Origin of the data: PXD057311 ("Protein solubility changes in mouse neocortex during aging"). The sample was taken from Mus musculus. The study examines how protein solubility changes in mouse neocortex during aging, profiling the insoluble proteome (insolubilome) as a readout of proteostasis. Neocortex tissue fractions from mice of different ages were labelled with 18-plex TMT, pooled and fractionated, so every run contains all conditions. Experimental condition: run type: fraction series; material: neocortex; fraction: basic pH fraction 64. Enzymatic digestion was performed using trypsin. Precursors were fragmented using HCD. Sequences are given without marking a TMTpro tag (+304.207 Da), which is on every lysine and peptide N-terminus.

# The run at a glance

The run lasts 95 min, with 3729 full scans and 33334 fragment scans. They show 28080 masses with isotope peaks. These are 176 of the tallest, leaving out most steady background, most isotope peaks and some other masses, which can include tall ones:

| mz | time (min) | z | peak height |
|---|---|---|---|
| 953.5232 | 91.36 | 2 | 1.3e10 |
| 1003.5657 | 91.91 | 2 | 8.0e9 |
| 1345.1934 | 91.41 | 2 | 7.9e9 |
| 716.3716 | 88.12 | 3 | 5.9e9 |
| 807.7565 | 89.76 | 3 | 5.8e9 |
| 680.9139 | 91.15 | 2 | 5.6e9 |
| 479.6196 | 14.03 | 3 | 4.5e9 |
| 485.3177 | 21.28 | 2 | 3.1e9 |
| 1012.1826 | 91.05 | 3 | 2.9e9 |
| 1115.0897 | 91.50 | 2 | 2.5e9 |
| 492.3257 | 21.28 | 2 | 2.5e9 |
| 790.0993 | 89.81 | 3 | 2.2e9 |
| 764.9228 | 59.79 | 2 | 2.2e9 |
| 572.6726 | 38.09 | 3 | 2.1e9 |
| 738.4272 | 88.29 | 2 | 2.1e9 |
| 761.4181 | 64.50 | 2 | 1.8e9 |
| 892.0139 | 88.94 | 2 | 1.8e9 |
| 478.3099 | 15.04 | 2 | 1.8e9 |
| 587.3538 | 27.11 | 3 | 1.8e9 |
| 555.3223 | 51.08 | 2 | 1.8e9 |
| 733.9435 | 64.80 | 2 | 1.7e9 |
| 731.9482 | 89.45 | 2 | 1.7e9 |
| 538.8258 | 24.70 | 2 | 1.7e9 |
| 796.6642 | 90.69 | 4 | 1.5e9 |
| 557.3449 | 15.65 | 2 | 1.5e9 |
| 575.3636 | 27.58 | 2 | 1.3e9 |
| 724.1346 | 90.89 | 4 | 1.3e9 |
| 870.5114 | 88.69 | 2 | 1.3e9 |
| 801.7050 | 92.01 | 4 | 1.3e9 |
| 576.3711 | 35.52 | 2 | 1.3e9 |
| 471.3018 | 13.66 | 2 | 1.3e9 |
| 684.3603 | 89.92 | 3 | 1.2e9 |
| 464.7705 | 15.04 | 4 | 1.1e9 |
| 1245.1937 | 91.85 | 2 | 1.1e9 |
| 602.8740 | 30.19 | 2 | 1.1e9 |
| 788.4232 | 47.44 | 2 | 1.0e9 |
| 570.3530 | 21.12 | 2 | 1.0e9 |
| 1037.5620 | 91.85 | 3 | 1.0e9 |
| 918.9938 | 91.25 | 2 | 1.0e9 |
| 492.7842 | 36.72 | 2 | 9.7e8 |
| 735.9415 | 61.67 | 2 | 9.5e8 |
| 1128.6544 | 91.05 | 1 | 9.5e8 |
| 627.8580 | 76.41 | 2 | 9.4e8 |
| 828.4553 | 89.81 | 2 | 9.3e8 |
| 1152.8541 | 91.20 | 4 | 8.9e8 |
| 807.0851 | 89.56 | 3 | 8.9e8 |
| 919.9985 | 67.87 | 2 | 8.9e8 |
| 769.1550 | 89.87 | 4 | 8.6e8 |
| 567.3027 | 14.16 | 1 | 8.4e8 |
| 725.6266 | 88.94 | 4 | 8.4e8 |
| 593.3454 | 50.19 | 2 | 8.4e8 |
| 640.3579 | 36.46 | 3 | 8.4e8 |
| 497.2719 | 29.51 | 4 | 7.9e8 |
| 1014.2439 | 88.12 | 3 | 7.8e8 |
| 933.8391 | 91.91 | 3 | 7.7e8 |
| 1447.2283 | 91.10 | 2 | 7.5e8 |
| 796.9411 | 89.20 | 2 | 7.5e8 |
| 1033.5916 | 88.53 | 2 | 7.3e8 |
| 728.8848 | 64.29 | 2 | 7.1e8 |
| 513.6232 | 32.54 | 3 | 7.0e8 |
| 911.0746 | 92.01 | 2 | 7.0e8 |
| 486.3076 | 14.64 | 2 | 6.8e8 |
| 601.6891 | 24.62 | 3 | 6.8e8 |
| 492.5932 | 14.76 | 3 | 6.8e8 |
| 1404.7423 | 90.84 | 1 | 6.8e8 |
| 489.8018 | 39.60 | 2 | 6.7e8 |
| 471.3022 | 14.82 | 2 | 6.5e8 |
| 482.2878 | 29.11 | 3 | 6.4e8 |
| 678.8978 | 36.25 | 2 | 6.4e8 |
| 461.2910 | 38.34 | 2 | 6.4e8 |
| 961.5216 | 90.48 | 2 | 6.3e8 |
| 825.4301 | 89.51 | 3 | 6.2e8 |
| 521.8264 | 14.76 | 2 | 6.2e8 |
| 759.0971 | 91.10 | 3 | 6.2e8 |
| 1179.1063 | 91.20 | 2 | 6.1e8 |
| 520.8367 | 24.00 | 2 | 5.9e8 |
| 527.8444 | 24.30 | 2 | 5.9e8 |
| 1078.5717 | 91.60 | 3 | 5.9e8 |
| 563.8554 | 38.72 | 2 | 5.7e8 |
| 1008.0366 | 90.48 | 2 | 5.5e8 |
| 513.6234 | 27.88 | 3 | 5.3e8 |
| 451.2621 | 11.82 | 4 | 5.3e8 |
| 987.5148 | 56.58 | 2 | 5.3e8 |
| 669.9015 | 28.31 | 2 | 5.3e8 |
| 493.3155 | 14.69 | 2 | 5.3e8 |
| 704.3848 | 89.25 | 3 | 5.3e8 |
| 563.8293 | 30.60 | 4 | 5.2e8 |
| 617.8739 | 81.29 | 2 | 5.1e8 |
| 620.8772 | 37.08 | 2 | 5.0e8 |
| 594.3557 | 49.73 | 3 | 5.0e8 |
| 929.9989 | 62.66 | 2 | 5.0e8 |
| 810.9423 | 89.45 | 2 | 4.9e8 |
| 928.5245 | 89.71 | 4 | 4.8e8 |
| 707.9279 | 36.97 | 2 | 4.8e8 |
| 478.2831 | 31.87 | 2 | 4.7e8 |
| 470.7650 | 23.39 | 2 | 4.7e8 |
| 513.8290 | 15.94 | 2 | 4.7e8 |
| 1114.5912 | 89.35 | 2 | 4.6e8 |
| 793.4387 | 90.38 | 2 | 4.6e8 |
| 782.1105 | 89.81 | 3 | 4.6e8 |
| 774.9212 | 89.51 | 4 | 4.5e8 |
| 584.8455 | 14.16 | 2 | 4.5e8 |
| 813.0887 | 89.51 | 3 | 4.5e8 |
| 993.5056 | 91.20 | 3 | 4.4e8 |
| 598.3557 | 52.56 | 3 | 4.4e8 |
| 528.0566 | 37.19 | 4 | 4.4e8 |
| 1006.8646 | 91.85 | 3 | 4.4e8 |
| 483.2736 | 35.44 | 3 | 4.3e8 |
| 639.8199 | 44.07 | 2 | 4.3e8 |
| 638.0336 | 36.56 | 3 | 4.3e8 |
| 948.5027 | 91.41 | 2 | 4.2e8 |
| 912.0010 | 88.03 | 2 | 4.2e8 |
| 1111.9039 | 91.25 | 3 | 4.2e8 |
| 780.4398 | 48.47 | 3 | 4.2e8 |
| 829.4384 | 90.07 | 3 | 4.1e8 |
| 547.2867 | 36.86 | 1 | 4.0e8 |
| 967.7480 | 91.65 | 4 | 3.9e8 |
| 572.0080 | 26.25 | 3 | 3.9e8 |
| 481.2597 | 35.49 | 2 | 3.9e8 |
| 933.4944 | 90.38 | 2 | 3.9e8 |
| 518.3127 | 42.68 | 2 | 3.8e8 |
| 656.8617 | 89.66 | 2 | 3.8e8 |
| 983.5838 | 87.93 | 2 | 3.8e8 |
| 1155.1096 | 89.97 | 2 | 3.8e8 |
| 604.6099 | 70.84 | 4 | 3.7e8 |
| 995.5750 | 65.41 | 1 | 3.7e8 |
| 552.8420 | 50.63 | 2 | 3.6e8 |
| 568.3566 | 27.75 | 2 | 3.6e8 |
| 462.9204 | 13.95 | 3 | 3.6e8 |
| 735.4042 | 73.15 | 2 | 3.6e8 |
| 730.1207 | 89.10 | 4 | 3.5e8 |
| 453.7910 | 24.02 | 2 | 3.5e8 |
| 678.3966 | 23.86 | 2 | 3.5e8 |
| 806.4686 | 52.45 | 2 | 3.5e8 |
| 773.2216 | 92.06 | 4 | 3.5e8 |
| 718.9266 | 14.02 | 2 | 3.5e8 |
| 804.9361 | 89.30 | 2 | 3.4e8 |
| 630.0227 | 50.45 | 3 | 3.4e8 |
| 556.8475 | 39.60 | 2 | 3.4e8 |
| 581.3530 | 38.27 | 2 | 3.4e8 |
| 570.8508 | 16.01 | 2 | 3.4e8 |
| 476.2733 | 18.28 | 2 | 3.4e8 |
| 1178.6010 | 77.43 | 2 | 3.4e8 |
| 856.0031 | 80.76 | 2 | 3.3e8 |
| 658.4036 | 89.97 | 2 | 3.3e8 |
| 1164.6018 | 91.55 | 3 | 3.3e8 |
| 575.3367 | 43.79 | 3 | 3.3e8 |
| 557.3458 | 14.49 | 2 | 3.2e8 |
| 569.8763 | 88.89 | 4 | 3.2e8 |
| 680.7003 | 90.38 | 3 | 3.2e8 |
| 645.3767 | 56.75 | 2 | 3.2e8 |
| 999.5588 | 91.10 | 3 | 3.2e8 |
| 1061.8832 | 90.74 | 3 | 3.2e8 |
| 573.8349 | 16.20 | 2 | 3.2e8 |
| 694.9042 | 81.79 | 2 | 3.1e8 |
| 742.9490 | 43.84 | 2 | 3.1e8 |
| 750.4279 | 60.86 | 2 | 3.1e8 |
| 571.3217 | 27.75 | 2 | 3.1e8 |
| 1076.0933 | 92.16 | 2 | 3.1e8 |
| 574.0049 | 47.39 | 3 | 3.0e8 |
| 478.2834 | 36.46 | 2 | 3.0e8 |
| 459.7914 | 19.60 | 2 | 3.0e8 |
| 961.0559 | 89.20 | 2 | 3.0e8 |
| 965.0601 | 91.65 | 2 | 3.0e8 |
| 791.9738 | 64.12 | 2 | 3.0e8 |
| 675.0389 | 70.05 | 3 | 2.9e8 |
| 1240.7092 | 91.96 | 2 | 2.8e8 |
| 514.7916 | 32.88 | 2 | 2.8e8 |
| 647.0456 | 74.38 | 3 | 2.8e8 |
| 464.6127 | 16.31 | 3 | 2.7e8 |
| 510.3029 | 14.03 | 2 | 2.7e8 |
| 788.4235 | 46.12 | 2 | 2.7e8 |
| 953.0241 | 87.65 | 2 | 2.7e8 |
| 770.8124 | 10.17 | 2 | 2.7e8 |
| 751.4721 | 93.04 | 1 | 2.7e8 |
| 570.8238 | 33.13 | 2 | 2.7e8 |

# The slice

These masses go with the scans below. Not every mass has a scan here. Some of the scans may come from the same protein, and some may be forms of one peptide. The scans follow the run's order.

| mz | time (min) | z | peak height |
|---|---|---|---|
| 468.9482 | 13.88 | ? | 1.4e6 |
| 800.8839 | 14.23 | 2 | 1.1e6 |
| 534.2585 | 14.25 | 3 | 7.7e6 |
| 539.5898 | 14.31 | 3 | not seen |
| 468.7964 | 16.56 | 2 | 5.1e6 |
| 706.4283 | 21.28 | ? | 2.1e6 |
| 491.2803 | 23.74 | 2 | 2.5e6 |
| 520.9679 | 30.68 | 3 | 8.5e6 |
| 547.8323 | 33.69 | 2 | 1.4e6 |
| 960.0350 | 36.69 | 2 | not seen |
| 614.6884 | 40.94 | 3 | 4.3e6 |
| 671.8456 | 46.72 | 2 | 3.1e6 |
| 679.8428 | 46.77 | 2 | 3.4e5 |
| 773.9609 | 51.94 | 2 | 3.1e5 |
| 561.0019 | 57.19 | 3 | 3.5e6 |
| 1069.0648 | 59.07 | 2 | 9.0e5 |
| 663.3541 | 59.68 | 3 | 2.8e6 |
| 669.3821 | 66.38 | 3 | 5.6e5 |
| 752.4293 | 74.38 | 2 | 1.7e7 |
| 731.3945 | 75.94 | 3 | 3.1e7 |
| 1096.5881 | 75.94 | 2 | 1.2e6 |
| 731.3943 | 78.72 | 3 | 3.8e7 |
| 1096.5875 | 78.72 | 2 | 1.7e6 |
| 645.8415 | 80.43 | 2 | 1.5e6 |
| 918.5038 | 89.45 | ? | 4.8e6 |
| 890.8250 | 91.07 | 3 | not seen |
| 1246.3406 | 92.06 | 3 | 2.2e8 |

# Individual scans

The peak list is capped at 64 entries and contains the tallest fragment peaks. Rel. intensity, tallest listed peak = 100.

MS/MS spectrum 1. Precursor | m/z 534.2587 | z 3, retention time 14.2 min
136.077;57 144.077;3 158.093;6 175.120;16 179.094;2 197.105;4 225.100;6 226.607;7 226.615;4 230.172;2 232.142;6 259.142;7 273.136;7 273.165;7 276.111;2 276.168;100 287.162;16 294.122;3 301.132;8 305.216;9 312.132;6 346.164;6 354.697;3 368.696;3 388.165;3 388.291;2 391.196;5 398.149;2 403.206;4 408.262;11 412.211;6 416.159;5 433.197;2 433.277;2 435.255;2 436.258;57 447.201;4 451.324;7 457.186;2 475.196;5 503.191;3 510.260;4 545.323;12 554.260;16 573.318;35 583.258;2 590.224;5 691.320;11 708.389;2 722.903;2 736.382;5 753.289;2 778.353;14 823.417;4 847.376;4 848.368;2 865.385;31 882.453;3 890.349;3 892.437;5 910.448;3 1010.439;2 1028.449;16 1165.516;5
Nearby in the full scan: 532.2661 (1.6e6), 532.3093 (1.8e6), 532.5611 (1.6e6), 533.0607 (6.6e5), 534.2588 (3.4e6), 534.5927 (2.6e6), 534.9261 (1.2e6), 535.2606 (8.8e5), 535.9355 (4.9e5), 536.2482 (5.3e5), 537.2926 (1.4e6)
Leading candidate: MHYSSHYDTR
Probability correct: 99%
Source protein: Disks large-associated protein 2 (Dlgap2, Q8BJ42)
Ions assigned:
mz,ion
136.077,Imm-Y
158.093,y1-NH3
175.120,y1
197.105,internal SH-CO
225.100,internal SH
259.142,y2-NH3
273.136,internal HY-CO
276.168,y2
287.162,b2++
294.122,internal SSH-H2O
301.132,internal HY
305.216,intact tag
312.132,internal SSH
346.164,y5++
368.696,b3++
388.165,internal HYS
391.196,y3
403.206,b4-H2O++
408.262,a1
412.211,b4++
416.159,internal HYD
433.197,y7++
436.258,b1
475.196,internal HYSS
503.191,internal SHYD
545.323,a2
554.260,y4
573.318,b2
583.258,y9++
691.320,y5
708.389,a3
736.382,b3
778.353,y6
823.417,b4
847.376,y7-H2O
865.385,y7
882.453,a5
892.437,b5-H2O
910.448,b5
1010.439,y8-H2O
1028.449,y8
1165.516,y9

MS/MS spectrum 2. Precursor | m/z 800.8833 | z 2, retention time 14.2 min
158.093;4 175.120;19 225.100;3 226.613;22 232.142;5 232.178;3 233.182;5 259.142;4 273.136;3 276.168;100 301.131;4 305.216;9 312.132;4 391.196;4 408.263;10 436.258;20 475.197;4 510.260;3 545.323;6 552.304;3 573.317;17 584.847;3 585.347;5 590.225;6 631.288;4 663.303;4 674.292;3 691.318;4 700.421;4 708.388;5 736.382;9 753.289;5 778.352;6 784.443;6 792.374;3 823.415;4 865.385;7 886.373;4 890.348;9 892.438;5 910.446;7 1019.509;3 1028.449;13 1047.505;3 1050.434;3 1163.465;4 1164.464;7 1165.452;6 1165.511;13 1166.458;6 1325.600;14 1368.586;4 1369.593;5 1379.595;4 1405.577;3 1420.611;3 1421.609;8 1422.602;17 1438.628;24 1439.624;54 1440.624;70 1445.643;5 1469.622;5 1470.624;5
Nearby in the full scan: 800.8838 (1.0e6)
The same neutral mass as scan 1, in a different charge state and at about the same time. The peaks in common include scan 1's y1, y2, y3, y5, y6, y7, y8 and y9.
Leading candidate: MHYSSHYDTR
Probability correct: 99%
Source protein: Disks large-associated protein 2 (Dlgap2, Q8BJ42)
Ions assigned:
mz,ion
158.093,y1-NH3
175.120,y1
225.100,internal SH
259.142,y2-NH3
273.136,internal HY-CO
276.168,y2
301.131,internal HY
305.216,intact tag
312.132,internal SSH
391.196,y3
408.263,a1
436.258,b1
475.197,internal HYSS
545.323,a2
573.317,b2
663.303,b8++
674.292,y5-NH3
691.318,y5
708.388,a3
736.382,b3
778.352,y6
792.374,precursor-NH3++
823.415,b4
865.385,y7
892.438,b5-H2O
910.446,b5
1019.509,a6
1028.449,y8
1047.505,b6
1165.511,y9
1325.600,b8

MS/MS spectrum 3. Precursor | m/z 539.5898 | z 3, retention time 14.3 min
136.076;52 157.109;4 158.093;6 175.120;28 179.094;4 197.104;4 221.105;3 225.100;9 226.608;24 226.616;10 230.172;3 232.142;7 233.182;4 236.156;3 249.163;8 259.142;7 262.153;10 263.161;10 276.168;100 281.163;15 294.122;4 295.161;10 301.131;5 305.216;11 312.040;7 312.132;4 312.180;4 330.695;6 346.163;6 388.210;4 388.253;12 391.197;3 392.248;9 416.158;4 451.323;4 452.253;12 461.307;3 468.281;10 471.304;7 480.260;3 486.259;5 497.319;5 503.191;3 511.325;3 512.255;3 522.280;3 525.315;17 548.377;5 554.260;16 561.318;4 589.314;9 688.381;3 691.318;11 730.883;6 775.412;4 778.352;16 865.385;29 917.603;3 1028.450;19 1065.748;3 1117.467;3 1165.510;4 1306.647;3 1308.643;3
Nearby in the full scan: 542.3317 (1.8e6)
Compared with scan 1, this peptide measures about 15.99 Da heavier. The peaks in common include that scan's y3, y4, y5, y5++, y6, y7, y8 and y9. Shifted by that mass, divided by the ion's charge: that scan's b1 to 452.253, b2 to 589.314, b2++ to 295.161.
Leading candidate: M[+15.9949]HYSSHYDTR
Probability correct: 99%
Source protein: Disks large-associated protein 2 (Dlgap2, Q8BJ42)
Ions assigned:
mz,ion
136.076,Imm-Y
157.109,y1-H2O
158.093,y1-NH3
175.120,y1
197.104,internal SH-CO
225.100,internal SH
259.142,y2-NH3
276.168,y2
294.122,internal SSH-H2O
295.161,b2++
301.131,internal HY
305.216,intact tag
312.132,internal SSH
346.163,y5++
391.197,y3
416.158,internal HYD
452.253,b1
503.191,internal SHYD
525.315,b2-CH4SO
554.260,y4
561.318,a2
589.314,b2
688.381,b3-CH4SO
691.318,y5
775.412,b4-CH4SO
778.352,y6
865.385,y7
1028.450,y8
1165.510,y9

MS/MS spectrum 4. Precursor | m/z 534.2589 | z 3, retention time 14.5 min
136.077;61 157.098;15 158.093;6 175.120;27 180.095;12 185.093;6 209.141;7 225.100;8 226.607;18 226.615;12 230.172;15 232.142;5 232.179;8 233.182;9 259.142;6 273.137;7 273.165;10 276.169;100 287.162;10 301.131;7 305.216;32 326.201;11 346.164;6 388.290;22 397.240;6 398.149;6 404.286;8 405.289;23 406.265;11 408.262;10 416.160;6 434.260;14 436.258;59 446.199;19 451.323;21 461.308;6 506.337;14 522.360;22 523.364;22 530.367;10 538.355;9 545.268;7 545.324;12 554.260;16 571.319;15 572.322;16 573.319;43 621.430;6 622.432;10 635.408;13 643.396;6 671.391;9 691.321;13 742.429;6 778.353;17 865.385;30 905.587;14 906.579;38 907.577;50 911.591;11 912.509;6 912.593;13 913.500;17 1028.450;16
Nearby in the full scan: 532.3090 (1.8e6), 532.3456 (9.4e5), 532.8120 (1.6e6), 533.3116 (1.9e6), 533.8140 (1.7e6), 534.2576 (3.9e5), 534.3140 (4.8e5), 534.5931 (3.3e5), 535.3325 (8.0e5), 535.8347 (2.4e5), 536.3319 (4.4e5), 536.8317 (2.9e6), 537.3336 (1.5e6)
Same precursor as scan 1 and at about the same time. Shared peaks include scan 1's y1, y2, y4, y5, y5++, y6, y7 and y8.
Leading candidate: MHYSSHYDTR
Probability correct: 99%
Source protein: Disks large-associated protein 2 (Dlgap2, Q8BJ42)
Ions assigned:
mz,ion
136.077,Imm-Y
158.093,y1-NH3
175.120,y1
225.100,internal SH
259.142,y2-NH3
273.137,internal HY-CO
276.169,y2
287.162,b2++
301.131,internal HY
305.216,intact tag
346.164,y5++
408.262,a1
416.160,internal HYD
436.258,b1
545.324,a2
554.260,y4
573.319,b2
691.321,y5
778.353,y6
865.385,y7
1028.450,y8

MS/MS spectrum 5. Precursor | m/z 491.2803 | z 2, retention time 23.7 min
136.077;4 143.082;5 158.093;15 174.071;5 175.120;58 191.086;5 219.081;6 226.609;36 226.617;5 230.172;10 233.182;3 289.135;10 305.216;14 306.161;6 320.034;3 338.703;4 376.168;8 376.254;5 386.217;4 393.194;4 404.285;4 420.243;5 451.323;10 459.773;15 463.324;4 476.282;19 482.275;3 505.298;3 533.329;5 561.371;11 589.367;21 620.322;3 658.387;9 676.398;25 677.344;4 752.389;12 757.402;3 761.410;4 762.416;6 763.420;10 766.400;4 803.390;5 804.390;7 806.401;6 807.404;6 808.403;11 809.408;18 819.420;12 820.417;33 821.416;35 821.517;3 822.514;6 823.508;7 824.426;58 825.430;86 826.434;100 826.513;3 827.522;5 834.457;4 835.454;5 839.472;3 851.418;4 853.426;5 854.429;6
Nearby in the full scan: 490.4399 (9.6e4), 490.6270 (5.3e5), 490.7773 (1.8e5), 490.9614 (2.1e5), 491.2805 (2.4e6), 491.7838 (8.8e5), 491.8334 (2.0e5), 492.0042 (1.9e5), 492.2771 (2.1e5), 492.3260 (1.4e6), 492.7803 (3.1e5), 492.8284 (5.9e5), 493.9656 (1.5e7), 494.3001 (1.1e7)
Leading candidate: GGGISMR
Probability correct: 95%
Source protein: Eukaryotic translation initiation factor 4 gamma, 3 (Eif4g3, A0AAA9WW03)
Ions assigned:
mz,ion
158.093,y1-NH3
175.120,y1
289.135,y2-NH3
305.216,intact tag
306.161,y2
376.168,y3-NH3
393.194,y3
476.282,b3
482.275,precursor-H2O++
561.371,a4
589.367,b4
620.322,y6
658.387,b5-H2O
676.398,b5

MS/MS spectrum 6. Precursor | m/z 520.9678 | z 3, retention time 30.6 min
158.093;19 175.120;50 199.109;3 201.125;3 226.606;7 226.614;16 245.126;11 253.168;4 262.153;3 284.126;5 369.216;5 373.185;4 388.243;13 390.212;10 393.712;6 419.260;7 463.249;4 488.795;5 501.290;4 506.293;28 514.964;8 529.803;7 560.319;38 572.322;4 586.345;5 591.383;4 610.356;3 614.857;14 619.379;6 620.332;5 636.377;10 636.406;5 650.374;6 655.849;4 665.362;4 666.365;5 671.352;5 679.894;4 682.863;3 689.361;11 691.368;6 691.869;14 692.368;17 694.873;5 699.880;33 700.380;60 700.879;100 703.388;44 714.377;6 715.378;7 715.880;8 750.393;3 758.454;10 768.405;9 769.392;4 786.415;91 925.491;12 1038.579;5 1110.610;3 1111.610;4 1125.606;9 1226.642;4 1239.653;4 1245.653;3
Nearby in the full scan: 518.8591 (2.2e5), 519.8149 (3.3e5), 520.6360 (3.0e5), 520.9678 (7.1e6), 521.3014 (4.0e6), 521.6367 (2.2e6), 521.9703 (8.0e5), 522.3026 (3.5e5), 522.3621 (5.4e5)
Leading candidate: NSLRPEGLGASR
Probability correct: 99%
Source protein: Magnesium transporter MRS2 homolog, mitochondrial (Mrs2, Q5NCE8)
Ions assigned:
mz,ion
158.093,y1-NH3
175.120,y1
201.125,internal SL
245.126,y2-NH3
262.153,y2
284.126,internal PEG
373.185,y4-NH3
388.243,b4++
390.212,y4
393.712,y8++
419.260,b1
463.249,y9-NH3++
501.290,b6++
506.293,b2
514.964,precursor-H2O+++
529.803,b7++
560.319,y6
586.345,b8++
591.383,a3
614.857,b9++
619.379,b3
650.374,b10++
671.352,y7-H2O
689.361,y7
758.454,b4-NH3
768.405,y8-H2O
769.392,y8-NH3
786.415,y8
925.491,y9-NH3
1038.579,y10-NH3
1125.606,y11-NH3

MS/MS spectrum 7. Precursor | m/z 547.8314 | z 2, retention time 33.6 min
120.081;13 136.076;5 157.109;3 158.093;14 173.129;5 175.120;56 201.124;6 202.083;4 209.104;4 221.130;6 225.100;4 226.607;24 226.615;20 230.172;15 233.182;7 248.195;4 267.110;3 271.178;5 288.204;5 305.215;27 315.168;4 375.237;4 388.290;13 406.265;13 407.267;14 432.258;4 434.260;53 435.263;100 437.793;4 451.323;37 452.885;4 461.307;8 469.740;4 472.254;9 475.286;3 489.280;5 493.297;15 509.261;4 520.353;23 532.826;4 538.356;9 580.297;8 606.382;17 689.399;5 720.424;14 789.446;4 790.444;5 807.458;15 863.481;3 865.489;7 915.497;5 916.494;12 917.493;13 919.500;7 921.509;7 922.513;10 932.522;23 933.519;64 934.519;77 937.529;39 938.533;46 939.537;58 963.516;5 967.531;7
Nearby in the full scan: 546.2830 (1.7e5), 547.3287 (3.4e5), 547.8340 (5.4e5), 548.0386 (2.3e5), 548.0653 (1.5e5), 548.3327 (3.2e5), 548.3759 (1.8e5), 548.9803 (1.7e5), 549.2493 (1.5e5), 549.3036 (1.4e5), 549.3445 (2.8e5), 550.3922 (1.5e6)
Leading candidate: TSINSLR
Probability correct: 99%
Source protein: Junctophilin-3 (Jph3, Q9ET77)
Ions assigned:
mz,ion
157.109,y1-H2O
158.093,y1-NH3
175.120,y1
271.178,y2-NH3
288.204,y2
305.215,intact tag
375.237,y3
406.265,b1
472.254,y4-NH3
475.286,b2-H2O
489.280,y4
493.297,b2
606.382,b3
689.399,y6
720.424,b4
789.446,b5-H2O
807.458,b5

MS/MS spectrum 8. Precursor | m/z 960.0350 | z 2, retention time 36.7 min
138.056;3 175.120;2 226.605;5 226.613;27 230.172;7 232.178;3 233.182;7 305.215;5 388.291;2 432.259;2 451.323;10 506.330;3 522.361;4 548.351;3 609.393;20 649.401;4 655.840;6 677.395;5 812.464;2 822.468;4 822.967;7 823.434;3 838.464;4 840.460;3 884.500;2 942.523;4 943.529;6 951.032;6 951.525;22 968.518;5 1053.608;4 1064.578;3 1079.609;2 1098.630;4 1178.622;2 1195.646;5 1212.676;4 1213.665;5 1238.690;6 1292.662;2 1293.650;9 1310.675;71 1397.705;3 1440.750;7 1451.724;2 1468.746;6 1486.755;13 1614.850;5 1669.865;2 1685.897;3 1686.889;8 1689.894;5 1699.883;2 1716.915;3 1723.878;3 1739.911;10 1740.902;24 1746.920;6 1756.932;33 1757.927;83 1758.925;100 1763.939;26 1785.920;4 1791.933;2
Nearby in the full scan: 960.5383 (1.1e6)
Leading candidate: SREYQLNDSAK
Probability correct: 99%
Source protein: Guanine nucleotide-binding protein G(o) subunit alpha (Gnao1, P18872)
Ions assigned:
mz,ion
305.215,intact tag
451.323,y1
522.361,y2
548.351,b2
609.393,y3
649.401,a3
655.840,b8++
677.395,b3
812.464,a4
823.434,b4-NH3
838.464,y5
840.460,b4
951.032,precursor-H2O++
951.525,precursor-NH3++
968.518,b5
1064.578,b6-NH3
1079.609,y7
1178.622,b7-NH3
1195.646,b7
1292.662,b8-H2O
1293.650,b8-NH3
1310.675,b8
1397.705,b9
1440.750,a10
1451.724,b10-NH3
1468.746,b10

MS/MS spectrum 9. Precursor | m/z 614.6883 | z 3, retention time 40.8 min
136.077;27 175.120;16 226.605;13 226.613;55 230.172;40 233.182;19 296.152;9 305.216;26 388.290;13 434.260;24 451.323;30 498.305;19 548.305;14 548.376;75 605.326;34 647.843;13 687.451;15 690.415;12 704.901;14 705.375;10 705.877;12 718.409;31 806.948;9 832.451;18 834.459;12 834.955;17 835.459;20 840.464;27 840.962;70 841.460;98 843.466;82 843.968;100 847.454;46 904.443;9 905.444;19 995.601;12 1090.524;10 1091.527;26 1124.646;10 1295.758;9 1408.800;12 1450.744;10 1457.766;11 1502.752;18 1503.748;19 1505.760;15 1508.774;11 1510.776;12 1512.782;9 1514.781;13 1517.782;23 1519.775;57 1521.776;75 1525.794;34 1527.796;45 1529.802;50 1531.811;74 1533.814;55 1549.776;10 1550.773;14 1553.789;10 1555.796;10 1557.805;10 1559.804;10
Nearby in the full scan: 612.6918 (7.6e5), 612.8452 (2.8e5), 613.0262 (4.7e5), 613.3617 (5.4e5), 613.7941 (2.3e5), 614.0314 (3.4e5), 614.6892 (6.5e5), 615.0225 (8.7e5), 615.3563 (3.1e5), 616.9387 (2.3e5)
Leading candidate: ENGLEYQRPK
Probability correct: 99%
Source protein: Junctophilin-3 (Jph3, Q9ET77)
Ions assigned:
mz,ion
136.077,Imm-Y
305.216,intact tag
434.260,b1
451.323,y1
498.305,y5++
548.305,b2
548.376,y2
605.326,b3
647.843,b8++
687.451,y3-NH3
690.415,a4
704.901,y9++
718.409,b4
847.454,b5
995.601,y5
1124.646,y6
1408.800,y9

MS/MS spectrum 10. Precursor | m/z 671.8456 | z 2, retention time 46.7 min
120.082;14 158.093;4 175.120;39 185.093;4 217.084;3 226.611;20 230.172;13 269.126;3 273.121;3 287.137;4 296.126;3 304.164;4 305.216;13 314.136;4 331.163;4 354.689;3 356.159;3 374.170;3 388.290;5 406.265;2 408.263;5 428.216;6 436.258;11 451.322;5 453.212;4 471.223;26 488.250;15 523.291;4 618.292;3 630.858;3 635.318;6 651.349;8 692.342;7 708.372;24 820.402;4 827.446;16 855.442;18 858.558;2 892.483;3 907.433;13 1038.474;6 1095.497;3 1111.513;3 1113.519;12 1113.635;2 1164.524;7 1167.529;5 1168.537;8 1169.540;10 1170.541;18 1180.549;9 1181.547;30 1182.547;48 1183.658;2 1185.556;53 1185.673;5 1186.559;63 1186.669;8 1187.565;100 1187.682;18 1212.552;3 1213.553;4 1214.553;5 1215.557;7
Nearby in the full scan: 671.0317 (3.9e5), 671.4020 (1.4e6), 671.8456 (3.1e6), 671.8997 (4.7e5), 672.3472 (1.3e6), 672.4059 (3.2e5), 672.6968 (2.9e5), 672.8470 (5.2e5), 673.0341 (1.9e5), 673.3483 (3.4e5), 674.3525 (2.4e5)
Leading candidate: MSQGFPSER
Probability correct: 99%
Source protein: Eukaryotic translation initiation factor 4 gamma, 3 (Eif4g3, A0AAA9WW03)
Ions assigned:
mz,ion
120.082,Imm-F
158.093,y1-NH3
175.120,y1
273.121,internal SQG
287.137,y2-NH3
296.126,internal PSE-H2O
304.164,y2
305.216,intact tag
314.136,internal PSE
374.170,y3-NH3
408.263,a1
436.258,b1
471.223,y4-NH3
488.250,y4
523.291,b2
618.292,y5-NH3
635.318,y5
651.349,b3
692.342,y6
708.372,b4
820.402,y7
827.446,a5
855.442,b5
907.433,y8

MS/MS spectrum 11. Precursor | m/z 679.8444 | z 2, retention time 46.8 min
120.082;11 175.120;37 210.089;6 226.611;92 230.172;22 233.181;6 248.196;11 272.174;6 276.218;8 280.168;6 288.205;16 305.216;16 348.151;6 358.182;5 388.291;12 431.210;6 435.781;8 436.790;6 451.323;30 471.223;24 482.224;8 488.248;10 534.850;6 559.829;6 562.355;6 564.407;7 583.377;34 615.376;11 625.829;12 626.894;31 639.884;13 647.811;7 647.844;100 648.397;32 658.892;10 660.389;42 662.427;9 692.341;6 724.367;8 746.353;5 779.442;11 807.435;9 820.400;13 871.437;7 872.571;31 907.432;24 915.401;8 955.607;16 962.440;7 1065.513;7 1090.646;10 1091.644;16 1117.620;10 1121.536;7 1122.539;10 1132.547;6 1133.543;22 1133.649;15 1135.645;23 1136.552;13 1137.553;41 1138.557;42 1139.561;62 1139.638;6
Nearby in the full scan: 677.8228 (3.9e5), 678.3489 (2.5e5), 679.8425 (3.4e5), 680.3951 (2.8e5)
Relative to scan 10, the neutral mass is about 16.00 Da heavier. The peaks in common include scan 10's y1, y4, y6, y7 and y8. Moved by the same mass: that scan's b4 to 724.367, b5 to 871.437.
Leading candidate: M[+15.9949]SQGFPSER
Probability correct: 90%
Source protein: Eukaryotic translation initiation factor 4 gamma, 3 (Eif4g3, A0AAA9WW03)
Ions assigned:
mz,ion
120.082,Imm-F
175.120,y1
305.216,intact tag
471.223,y4-NH3
488.248,y4
647.844,precursor-CH4SO++
692.341,y6
724.367,b4
807.435,b5-CH4SO
820.400,y7
871.437,b5
907.432,y8

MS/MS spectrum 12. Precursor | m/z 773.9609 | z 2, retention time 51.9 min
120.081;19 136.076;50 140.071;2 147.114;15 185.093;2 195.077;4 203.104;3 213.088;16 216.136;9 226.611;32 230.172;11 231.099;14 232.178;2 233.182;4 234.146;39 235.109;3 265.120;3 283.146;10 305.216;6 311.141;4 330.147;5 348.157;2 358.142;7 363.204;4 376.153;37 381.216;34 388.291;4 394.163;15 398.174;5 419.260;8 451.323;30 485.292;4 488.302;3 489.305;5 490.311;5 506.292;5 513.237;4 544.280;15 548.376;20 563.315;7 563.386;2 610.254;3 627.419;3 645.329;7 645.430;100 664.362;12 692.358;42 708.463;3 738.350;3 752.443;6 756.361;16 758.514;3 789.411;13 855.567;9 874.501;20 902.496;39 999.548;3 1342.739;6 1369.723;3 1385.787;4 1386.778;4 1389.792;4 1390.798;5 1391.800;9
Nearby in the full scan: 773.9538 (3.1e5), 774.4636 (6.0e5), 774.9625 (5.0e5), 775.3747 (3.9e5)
Leading candidate: NSGEPLPPK
Probability correct: 99%
Source protein: SH3 and PX domain-containing protein 2B (Sh3pxd2b, A2AAY5)
Ions assigned:
mz,ion
305.216,intact tag
419.260,b1
451.323,y1
506.292,b2
548.376,y2
563.315,b3
627.419,y3-H2O
645.430,y3
664.362,a4
692.358,b4
758.514,y4
789.411,b5
855.567,y5
874.501,a6
902.496,b6
999.548,b7

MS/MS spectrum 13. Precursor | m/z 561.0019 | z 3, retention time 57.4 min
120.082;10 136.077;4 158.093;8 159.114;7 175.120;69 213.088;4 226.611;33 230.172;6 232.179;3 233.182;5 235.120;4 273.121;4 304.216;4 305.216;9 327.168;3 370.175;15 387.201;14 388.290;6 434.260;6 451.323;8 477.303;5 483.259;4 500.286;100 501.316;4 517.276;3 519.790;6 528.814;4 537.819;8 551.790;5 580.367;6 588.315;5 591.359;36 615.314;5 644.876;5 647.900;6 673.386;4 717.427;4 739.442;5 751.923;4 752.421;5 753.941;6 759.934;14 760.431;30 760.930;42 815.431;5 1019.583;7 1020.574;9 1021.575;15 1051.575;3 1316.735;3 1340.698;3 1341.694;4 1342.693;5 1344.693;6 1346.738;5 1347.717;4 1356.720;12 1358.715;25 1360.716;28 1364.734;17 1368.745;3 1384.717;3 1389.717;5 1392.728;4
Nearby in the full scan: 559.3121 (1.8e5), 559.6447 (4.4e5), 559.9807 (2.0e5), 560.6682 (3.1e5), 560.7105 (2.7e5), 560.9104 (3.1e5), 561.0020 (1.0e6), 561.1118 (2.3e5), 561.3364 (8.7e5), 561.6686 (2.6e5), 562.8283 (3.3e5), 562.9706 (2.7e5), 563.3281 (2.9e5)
Leading candidate: EKSLDLPDR
Probability correct: 99%
Source protein: Disks large-associated protein 2 (Dlgap2, Q8BJ42)
Ions assigned:
mz,ion
158.093,y1-NH3
175.120,y1
213.088,internal PD
273.121,y2-NH3
305.216,intact tag
370.175,y3-NH3
387.201,y3
434.260,b1
477.303,b3++
483.259,y4-NH3
500.286,y4
591.359,b5++
615.314,y5
647.900,b6++
753.941,b8++
815.431,y7

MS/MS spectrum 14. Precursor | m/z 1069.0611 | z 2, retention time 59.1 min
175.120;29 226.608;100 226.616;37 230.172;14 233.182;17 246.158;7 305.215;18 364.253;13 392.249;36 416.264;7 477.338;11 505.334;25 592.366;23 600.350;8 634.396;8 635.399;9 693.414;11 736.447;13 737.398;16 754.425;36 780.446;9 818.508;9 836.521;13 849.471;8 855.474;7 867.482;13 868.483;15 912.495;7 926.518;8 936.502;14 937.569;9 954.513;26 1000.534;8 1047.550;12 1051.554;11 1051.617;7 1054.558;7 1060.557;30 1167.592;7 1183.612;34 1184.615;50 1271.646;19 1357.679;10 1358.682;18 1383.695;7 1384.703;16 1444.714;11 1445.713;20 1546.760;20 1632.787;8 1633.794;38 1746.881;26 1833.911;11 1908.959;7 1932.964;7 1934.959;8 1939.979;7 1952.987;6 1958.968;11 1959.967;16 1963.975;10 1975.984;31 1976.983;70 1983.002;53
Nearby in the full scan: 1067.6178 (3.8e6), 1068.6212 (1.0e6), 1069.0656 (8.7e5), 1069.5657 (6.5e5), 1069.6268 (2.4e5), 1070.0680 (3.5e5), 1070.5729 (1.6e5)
Leading candidate: SLSTSSSPSSGTPGPSGLAR
Probability correct: 99%
Source protein: Myocardin-related transcription factor A (Mrtfa, Q8K4J6)
Ions assigned:
mz,ion
175.120,y1
246.158,y2
305.215,intact tag
364.253,a1
392.249,b1
416.264,y4
477.338,a2
505.334,b2
592.366,b3
600.350,y6
693.414,b4
737.398,y8-NH3
754.425,y8
780.446,b5
849.471,b6-H2O
855.474,y9
867.482,b6
912.495,y10
926.518,a7
936.502,b7-H2O
954.513,b7
1060.557,precursor-NH3++
1183.612,y13
1184.615,y13 13C
1357.679,y15
1383.695,b12
1444.714,y16
1632.787,y18

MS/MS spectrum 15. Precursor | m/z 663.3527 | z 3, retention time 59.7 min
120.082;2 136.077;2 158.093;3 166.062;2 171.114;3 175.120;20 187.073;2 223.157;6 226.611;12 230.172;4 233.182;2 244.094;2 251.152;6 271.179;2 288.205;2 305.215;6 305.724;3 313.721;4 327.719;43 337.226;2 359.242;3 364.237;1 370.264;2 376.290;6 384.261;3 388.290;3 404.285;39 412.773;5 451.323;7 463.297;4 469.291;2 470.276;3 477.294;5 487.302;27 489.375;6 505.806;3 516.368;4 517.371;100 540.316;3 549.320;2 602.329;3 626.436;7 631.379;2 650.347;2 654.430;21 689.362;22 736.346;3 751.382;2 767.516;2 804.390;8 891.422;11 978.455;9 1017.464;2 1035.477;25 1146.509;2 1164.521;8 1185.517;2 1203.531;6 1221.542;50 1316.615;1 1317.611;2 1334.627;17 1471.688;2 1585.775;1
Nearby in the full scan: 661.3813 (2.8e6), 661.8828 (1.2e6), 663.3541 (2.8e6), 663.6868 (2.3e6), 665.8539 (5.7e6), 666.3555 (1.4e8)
Leading candidate: VIHLGEGSSDSDQAIR
Probability correct: 99%
Source protein: Protein FAM234A (Fam234a, Q8C0Z1)
Ions assigned:
mz,ion
158.093,y1-NH3
171.114,internal LG
175.120,y1
187.073,internal GE
223.157,internal IH-CO
244.094,internal DQ
251.152,internal IH
271.179,y2-NH3
288.205,y2
305.215,intact tag
327.719,b3++
359.242,y3
364.237,internal IHL
376.290,a1
384.261,b4++
404.285,b1
412.773,b5++
469.291,y4-H2O
470.276,y4-NH3
477.294,b6++
487.302,y4
489.375,a2
505.806,b7++
517.371,b2
540.316,b8-H2O++
549.320,b8++
602.329,y5
626.436,a3
650.347,b10++
654.430,b3
689.362,y6
736.346,y14++
751.382,b12++
767.516,b4
804.390,y7
891.422,y8
978.455,y9
1017.464,y10-H2O
1035.477,y10
1146.509,y11-H2O
1164.521,y11
1203.531,y12-H2O
1221.542,y12
1316.615,y13-H2O
1317.611,y13-NH3
1334.627,y13
1471.688,y14

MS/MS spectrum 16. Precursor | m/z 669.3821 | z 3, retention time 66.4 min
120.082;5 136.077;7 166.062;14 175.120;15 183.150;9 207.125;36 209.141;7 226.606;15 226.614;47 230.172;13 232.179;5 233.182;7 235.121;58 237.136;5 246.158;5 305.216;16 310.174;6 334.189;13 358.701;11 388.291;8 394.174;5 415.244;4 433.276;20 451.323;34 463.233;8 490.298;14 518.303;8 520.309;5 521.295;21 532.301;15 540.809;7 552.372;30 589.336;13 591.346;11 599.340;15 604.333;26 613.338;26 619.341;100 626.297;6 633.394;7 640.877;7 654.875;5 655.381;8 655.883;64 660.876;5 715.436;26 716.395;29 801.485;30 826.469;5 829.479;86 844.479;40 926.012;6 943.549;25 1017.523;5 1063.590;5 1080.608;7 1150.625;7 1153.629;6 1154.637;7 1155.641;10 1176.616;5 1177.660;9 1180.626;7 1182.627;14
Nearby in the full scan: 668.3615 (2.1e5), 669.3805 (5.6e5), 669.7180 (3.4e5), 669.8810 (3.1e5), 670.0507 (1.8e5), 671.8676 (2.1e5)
Leading candidate: QGEPIPHVEYTK
Probability correct: 99%
Source protein: Tyrosine 3-monooxygenase (Th, P24529)
Ions assigned:
mz,ion
136.077,Imm-Y
207.125,internal PH-CO
209.141,internal HV-CO
235.121,internal PH
237.136,internal HV
305.216,intact tag
334.189,internal PHV
433.276,b1
451.323,y1
463.233,internal PHVE
490.298,b2
532.301,b7++
540.809,y6++
552.372,y2
589.336,y7++
591.346,a3
619.341,b3
626.297,internal PHVEY
715.436,y3
716.395,b4
801.485,a5
826.469,y4-H2O
829.479,b5
844.479,y4
943.549,y5
1063.590,b7
1080.608,y6
1177.660,y7

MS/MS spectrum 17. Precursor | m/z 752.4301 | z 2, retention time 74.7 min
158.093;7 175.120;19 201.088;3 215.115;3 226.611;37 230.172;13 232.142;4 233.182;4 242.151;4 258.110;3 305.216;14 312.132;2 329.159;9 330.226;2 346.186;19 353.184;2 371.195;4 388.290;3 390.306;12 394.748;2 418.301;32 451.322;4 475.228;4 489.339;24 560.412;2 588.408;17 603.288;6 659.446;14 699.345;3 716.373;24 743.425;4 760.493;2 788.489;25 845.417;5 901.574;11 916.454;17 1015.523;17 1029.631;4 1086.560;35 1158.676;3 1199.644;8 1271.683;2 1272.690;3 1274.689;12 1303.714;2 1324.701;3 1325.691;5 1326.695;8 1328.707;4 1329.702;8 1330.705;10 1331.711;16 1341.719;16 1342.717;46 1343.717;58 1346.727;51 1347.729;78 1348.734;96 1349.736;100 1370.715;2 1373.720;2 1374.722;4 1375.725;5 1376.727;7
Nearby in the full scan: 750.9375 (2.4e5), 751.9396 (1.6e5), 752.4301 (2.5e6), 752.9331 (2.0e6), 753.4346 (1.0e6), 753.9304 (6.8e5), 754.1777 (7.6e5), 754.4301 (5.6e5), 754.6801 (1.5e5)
Leading candidate: LAVAELQENGR
Probability correct: 99%
Source protein: Glucose 1,6-bisphosphate synthase (Pgm2l1, Q8CAA7)
Ions assigned:
mz,ion
158.093,y1-NH3
175.120,y1
215.115,y2-NH3
232.142,y2
242.151,internal AVA
305.216,intact tag
329.159,y3-NH3
346.186,y3
353.184,internal ELQ-H2O
371.195,internal ELQ
390.306,a1
418.301,b1
475.228,y4
489.339,b2
560.412,a3
588.408,b3
603.288,y5
659.446,b4
699.345,y6-NH3
716.373,y6
743.425,precursor-H2O++
760.493,a5
788.489,b5
845.417,y7
901.574,b6
916.454,y8
1015.523,y9
1029.631,b7
1086.560,y10
1158.676,b8

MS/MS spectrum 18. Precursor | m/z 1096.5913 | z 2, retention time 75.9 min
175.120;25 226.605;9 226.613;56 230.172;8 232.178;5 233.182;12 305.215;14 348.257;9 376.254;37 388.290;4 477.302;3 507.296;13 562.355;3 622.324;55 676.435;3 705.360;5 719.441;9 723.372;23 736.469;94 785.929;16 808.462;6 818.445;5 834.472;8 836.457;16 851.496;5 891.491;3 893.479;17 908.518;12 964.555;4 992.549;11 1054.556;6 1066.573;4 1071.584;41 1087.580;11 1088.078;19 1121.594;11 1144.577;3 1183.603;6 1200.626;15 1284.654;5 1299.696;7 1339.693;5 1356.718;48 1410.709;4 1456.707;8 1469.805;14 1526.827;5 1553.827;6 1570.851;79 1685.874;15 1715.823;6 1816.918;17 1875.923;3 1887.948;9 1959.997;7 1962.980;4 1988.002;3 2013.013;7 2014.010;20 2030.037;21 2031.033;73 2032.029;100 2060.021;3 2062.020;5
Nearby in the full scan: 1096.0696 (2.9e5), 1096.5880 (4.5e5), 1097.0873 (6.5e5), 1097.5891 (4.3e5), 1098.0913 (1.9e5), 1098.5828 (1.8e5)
Leading candidate: AMDTLGVEYGDKER
Probability correct: 99%
Source protein: Guanine nucleotide-binding protein G(o) subunit alpha (Gnao1, P18872)
Ions assigned:
mz,ion
175.120,y1
305.215,intact tag
348.257,a1
376.254,b1
507.296,b2
562.355,internal KE
622.324,b3
705.360,b4-H2O
719.441,y3-NH3
723.372,b4
736.469,y3
785.929,y11++
808.462,a5
818.445,b5-H2O
834.472,y4-NH3
836.457,b5
851.496,y4
891.491,y5-NH3
893.479,b6
908.518,y5
964.555,a7
992.549,b7
1054.556,y6-NH3
1071.584,y6
1087.580,precursor-H2O++
1088.078,precursor-NH3++
1121.594,b8
1183.603,y7-NH3
1200.626,y7
1284.654,b9
1299.696,y8
1339.693,y9-NH3
1356.718,y9
1456.707,b11
1469.805,y10
1553.827,y11-NH3
1570.851,y11
1685.874,y12
1816.918,y13

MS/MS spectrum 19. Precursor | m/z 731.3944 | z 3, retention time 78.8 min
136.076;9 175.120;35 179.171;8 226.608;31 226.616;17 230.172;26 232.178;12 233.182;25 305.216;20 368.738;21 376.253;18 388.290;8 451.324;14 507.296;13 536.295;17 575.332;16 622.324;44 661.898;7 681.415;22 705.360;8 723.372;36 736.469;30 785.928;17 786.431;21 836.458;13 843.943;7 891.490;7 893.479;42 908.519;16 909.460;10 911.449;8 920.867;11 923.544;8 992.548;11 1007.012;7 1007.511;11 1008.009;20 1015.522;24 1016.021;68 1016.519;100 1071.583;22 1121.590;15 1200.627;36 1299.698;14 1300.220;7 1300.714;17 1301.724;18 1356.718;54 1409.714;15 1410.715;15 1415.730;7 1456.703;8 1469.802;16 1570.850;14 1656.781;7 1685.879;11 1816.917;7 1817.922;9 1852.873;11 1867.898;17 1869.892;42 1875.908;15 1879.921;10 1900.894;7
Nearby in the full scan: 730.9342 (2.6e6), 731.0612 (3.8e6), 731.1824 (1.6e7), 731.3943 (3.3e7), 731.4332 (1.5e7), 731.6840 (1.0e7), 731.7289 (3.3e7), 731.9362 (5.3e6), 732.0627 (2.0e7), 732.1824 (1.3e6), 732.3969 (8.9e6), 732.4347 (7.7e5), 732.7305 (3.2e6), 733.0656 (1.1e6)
Same neutral mass as scan 18, at another charge, but 3 min later. The peaks in common include scan 18's y7, y8, y9, y10, y11, y11++, y12 and y13.
Leading candidate: AMDTLGVEYGDKER
Probability correct: 99%
Source protein: Guanine nucleotide-binding protein G(o) subunit alpha (Gnao1, P18872)
Ions assigned:
mz,ion
136.076,Imm-Y
175.120,y1
305.216,intact tag
368.738,y3++
376.253,b1
507.296,b2
536.295,y6++
622.324,b3
705.360,b4-H2O
723.372,b4
736.469,y3
785.928,y11++
786.431,y11++ 13C
836.458,b5
891.490,y5-NH3
893.479,b6
908.519,y5
992.548,b7
1071.583,y6
1121.590,b8
1200.627,y7
1299.698,y8
1356.718,y9
1456.703,b11
1469.802,y10
1570.850,y11
1685.879,y12
1816.917,y13
1817.922,y13 13C

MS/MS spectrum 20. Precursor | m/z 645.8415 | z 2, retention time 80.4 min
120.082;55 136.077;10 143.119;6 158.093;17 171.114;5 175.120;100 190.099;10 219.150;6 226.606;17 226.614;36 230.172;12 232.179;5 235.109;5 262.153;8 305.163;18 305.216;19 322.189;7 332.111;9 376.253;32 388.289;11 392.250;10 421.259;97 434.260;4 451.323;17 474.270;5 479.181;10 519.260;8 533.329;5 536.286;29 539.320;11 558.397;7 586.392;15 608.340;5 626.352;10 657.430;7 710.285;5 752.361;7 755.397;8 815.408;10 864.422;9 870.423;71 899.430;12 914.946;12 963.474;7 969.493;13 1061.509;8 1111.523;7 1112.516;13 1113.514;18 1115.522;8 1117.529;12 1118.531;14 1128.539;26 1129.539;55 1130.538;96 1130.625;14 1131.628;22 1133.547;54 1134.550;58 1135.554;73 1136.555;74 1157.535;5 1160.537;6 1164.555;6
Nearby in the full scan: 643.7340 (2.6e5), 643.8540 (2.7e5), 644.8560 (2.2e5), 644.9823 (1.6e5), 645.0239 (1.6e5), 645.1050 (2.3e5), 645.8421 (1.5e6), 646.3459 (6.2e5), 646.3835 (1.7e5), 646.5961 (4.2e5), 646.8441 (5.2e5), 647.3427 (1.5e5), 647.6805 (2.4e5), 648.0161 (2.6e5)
Leading candidate: SFSEDVFR
Probability correct: 99%
Source protein: A kinase anchor protein 11 (Akap11, E9Q777)
Ions assigned:
mz,ion
120.082,Imm-F
158.093,y1-NH3
175.120,y1
305.163,y2-NH3
305.216,intact tag
322.189,y2
332.111,internal SED
392.250,b1
421.259,y3
479.181,internal FSED
519.260,y4-NH3
536.286,y4
539.320,b2
608.340,b3-H2O
626.352,b3
752.361,y6
755.397,b4
870.423,b5
899.430,y7
969.493,b6

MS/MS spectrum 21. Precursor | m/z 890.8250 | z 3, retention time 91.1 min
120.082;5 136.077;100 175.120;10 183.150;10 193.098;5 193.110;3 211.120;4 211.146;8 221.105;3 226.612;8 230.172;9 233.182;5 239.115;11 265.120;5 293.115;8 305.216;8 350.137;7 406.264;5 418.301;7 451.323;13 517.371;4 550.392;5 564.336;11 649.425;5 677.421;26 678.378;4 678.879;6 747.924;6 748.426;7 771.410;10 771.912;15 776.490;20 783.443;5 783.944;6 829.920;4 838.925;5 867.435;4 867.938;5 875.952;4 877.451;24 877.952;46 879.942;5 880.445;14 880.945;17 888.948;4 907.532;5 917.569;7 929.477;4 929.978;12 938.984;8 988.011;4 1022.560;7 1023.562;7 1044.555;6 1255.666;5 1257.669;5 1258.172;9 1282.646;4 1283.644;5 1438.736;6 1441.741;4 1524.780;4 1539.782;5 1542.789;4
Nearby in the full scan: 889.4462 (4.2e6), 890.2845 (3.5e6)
Leading candidate: IVLATDPDADRLAVAELQENGR
Probability correct: 90%
Source protein: Glucose 1,6-bisphosphate synthase (Pgm2l1, Q8CAA7)
Ions assigned:
mz,ion
175.120,y1
305.216,intact tag
418.301,b1
517.371,b2
678.378,y12++
678.879,y12++ 13C
771.410,y14++
771.912,y14++ 13C
783.944,b12-H2O++
877.451,y16++
877.952,y16++ 13C
917.569,b6
1524.780,y14-NH3

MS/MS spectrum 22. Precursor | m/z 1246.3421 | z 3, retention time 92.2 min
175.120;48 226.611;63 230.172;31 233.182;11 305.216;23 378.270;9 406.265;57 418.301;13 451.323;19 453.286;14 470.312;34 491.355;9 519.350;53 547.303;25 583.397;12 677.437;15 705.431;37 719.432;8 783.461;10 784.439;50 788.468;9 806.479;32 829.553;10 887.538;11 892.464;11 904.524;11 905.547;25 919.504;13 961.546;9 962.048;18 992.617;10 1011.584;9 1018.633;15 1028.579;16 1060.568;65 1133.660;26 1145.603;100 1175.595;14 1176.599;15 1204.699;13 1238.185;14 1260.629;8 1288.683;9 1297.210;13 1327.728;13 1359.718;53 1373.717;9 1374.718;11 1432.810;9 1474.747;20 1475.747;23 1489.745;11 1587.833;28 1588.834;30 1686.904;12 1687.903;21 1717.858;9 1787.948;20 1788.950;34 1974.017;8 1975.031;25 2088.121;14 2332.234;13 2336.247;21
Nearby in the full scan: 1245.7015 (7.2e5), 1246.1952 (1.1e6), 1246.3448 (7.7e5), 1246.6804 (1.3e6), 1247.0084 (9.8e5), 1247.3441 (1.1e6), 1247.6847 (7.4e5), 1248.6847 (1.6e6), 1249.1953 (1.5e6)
Leading candidate: LSEEELKQLENVLDDLDPESATLPAGFR
Probability correct: 90%
Source protein: Tropomodulin-2 (Tmod2, Q9JKK7)
Ions assigned:
mz,ion
175.120,y1
305.216,intact tag
418.301,b1
547.303,y5
719.432,b7++
783.461,b8++
892.464,b5
904.524,b10++
919.504,y9
961.546,b11++
962.048,b11++ 13C
1145.603,y11
1260.629,y12
1373.717,y13
1374.718,y13 13C

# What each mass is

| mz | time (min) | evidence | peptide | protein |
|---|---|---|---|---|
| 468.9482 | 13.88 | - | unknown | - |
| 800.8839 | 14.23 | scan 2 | MHYSSHYDTR | Dlgap2 |
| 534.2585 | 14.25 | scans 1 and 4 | MHYSSHYDTR | Dlgap2 |
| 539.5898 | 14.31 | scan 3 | M[+15.9949]HYSSHYDTR | Dlgap2 |
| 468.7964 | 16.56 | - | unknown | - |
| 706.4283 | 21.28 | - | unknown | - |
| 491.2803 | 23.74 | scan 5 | GGGISMR | Eif4g3 |
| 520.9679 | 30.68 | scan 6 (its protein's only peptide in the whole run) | NSLRPEGLGASR | Mrs2 (rests on one peptide) |
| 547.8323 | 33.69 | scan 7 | TSINSLR | Jph3 |
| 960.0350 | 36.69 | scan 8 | SREYQLNDSAK | Gnao1 |
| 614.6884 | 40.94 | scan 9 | ENGLEYQRPK | Jph3 |
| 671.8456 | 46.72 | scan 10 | MSQGFPSER | Eif4g3 |
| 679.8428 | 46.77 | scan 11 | M[+15.9949]SQGFPSER | Eif4g3 |
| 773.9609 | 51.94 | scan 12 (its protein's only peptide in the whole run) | NSGEPLPPK | Sh3pxd2b (rests on one peptide) |
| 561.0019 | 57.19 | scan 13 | EKSLDLPDR | Dlgap2 |
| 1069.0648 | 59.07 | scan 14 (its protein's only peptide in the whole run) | SLSTSSSPSSGTPGPSGLAR | Mrtfa (rests on one peptide) |
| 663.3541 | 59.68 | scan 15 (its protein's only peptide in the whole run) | VIHLGEGSSDSDQAIR | Fam234a (rests on one peptide) |
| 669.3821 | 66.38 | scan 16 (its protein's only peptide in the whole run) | QGEPIPHVEYTK | Th (rests on one peptide) |
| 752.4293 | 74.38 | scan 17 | LAVAELQENGR | Pgm2l1 |
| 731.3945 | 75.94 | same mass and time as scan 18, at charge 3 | AMDTLGVEYGDKER | Gnao1 |
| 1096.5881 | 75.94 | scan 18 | AMDTLGVEYGDKER | Gnao1 |
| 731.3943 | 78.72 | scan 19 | AMDTLGVEYGDKER | Gnao1 |
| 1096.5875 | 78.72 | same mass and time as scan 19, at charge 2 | AMDTLGVEYGDKER | Gnao1 |
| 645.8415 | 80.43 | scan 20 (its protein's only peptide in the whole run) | SFSEDVFR | Akap11 (rests on one peptide) |
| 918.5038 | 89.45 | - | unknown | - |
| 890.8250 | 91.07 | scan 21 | IVLATDPDADRLAVAELQENGR | Pgm2l1 |
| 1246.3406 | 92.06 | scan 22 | LSEEELKQLENVLDDLDPESATLPAGFR | Tmod2 |

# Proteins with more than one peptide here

- Scans 1, 2, 3, 4 and 13: 2 peptides of Disks large-associated protein 2 (Dlgap2, Q8BJ42). These scans cover residues 167-176 and 1010-1018 of its 1059 residues.
- Scans 5, 10 and 11: 2 peptides of Eukaryotic translation initiation factor 4 gamma, 3 (Eif4g3, A0AAA9WW03). These scans cover residues 844-852 and 1625-1631 of its 1880 residues.
- Scans 7 and 9: 2 peptides of Junctophilin-3 (Jph3, Q9ET77). These scans cover residues 162-168 and 427-436 of its 744 residues.
- Scans 8, 18 and 19: 2 peptides of Guanine nucleotide-binding protein G(o) subunit alpha (Gnao1, P18872). These scans cover residues 87-100 and 144-154 of its 354 residues.
- Scans 17 and 21: 2 peptides of Glucose 1,6-bisphosphate synthase (Pgm2l1, Q8CAA7). These scans cover residues 327-348 of its 621 residues.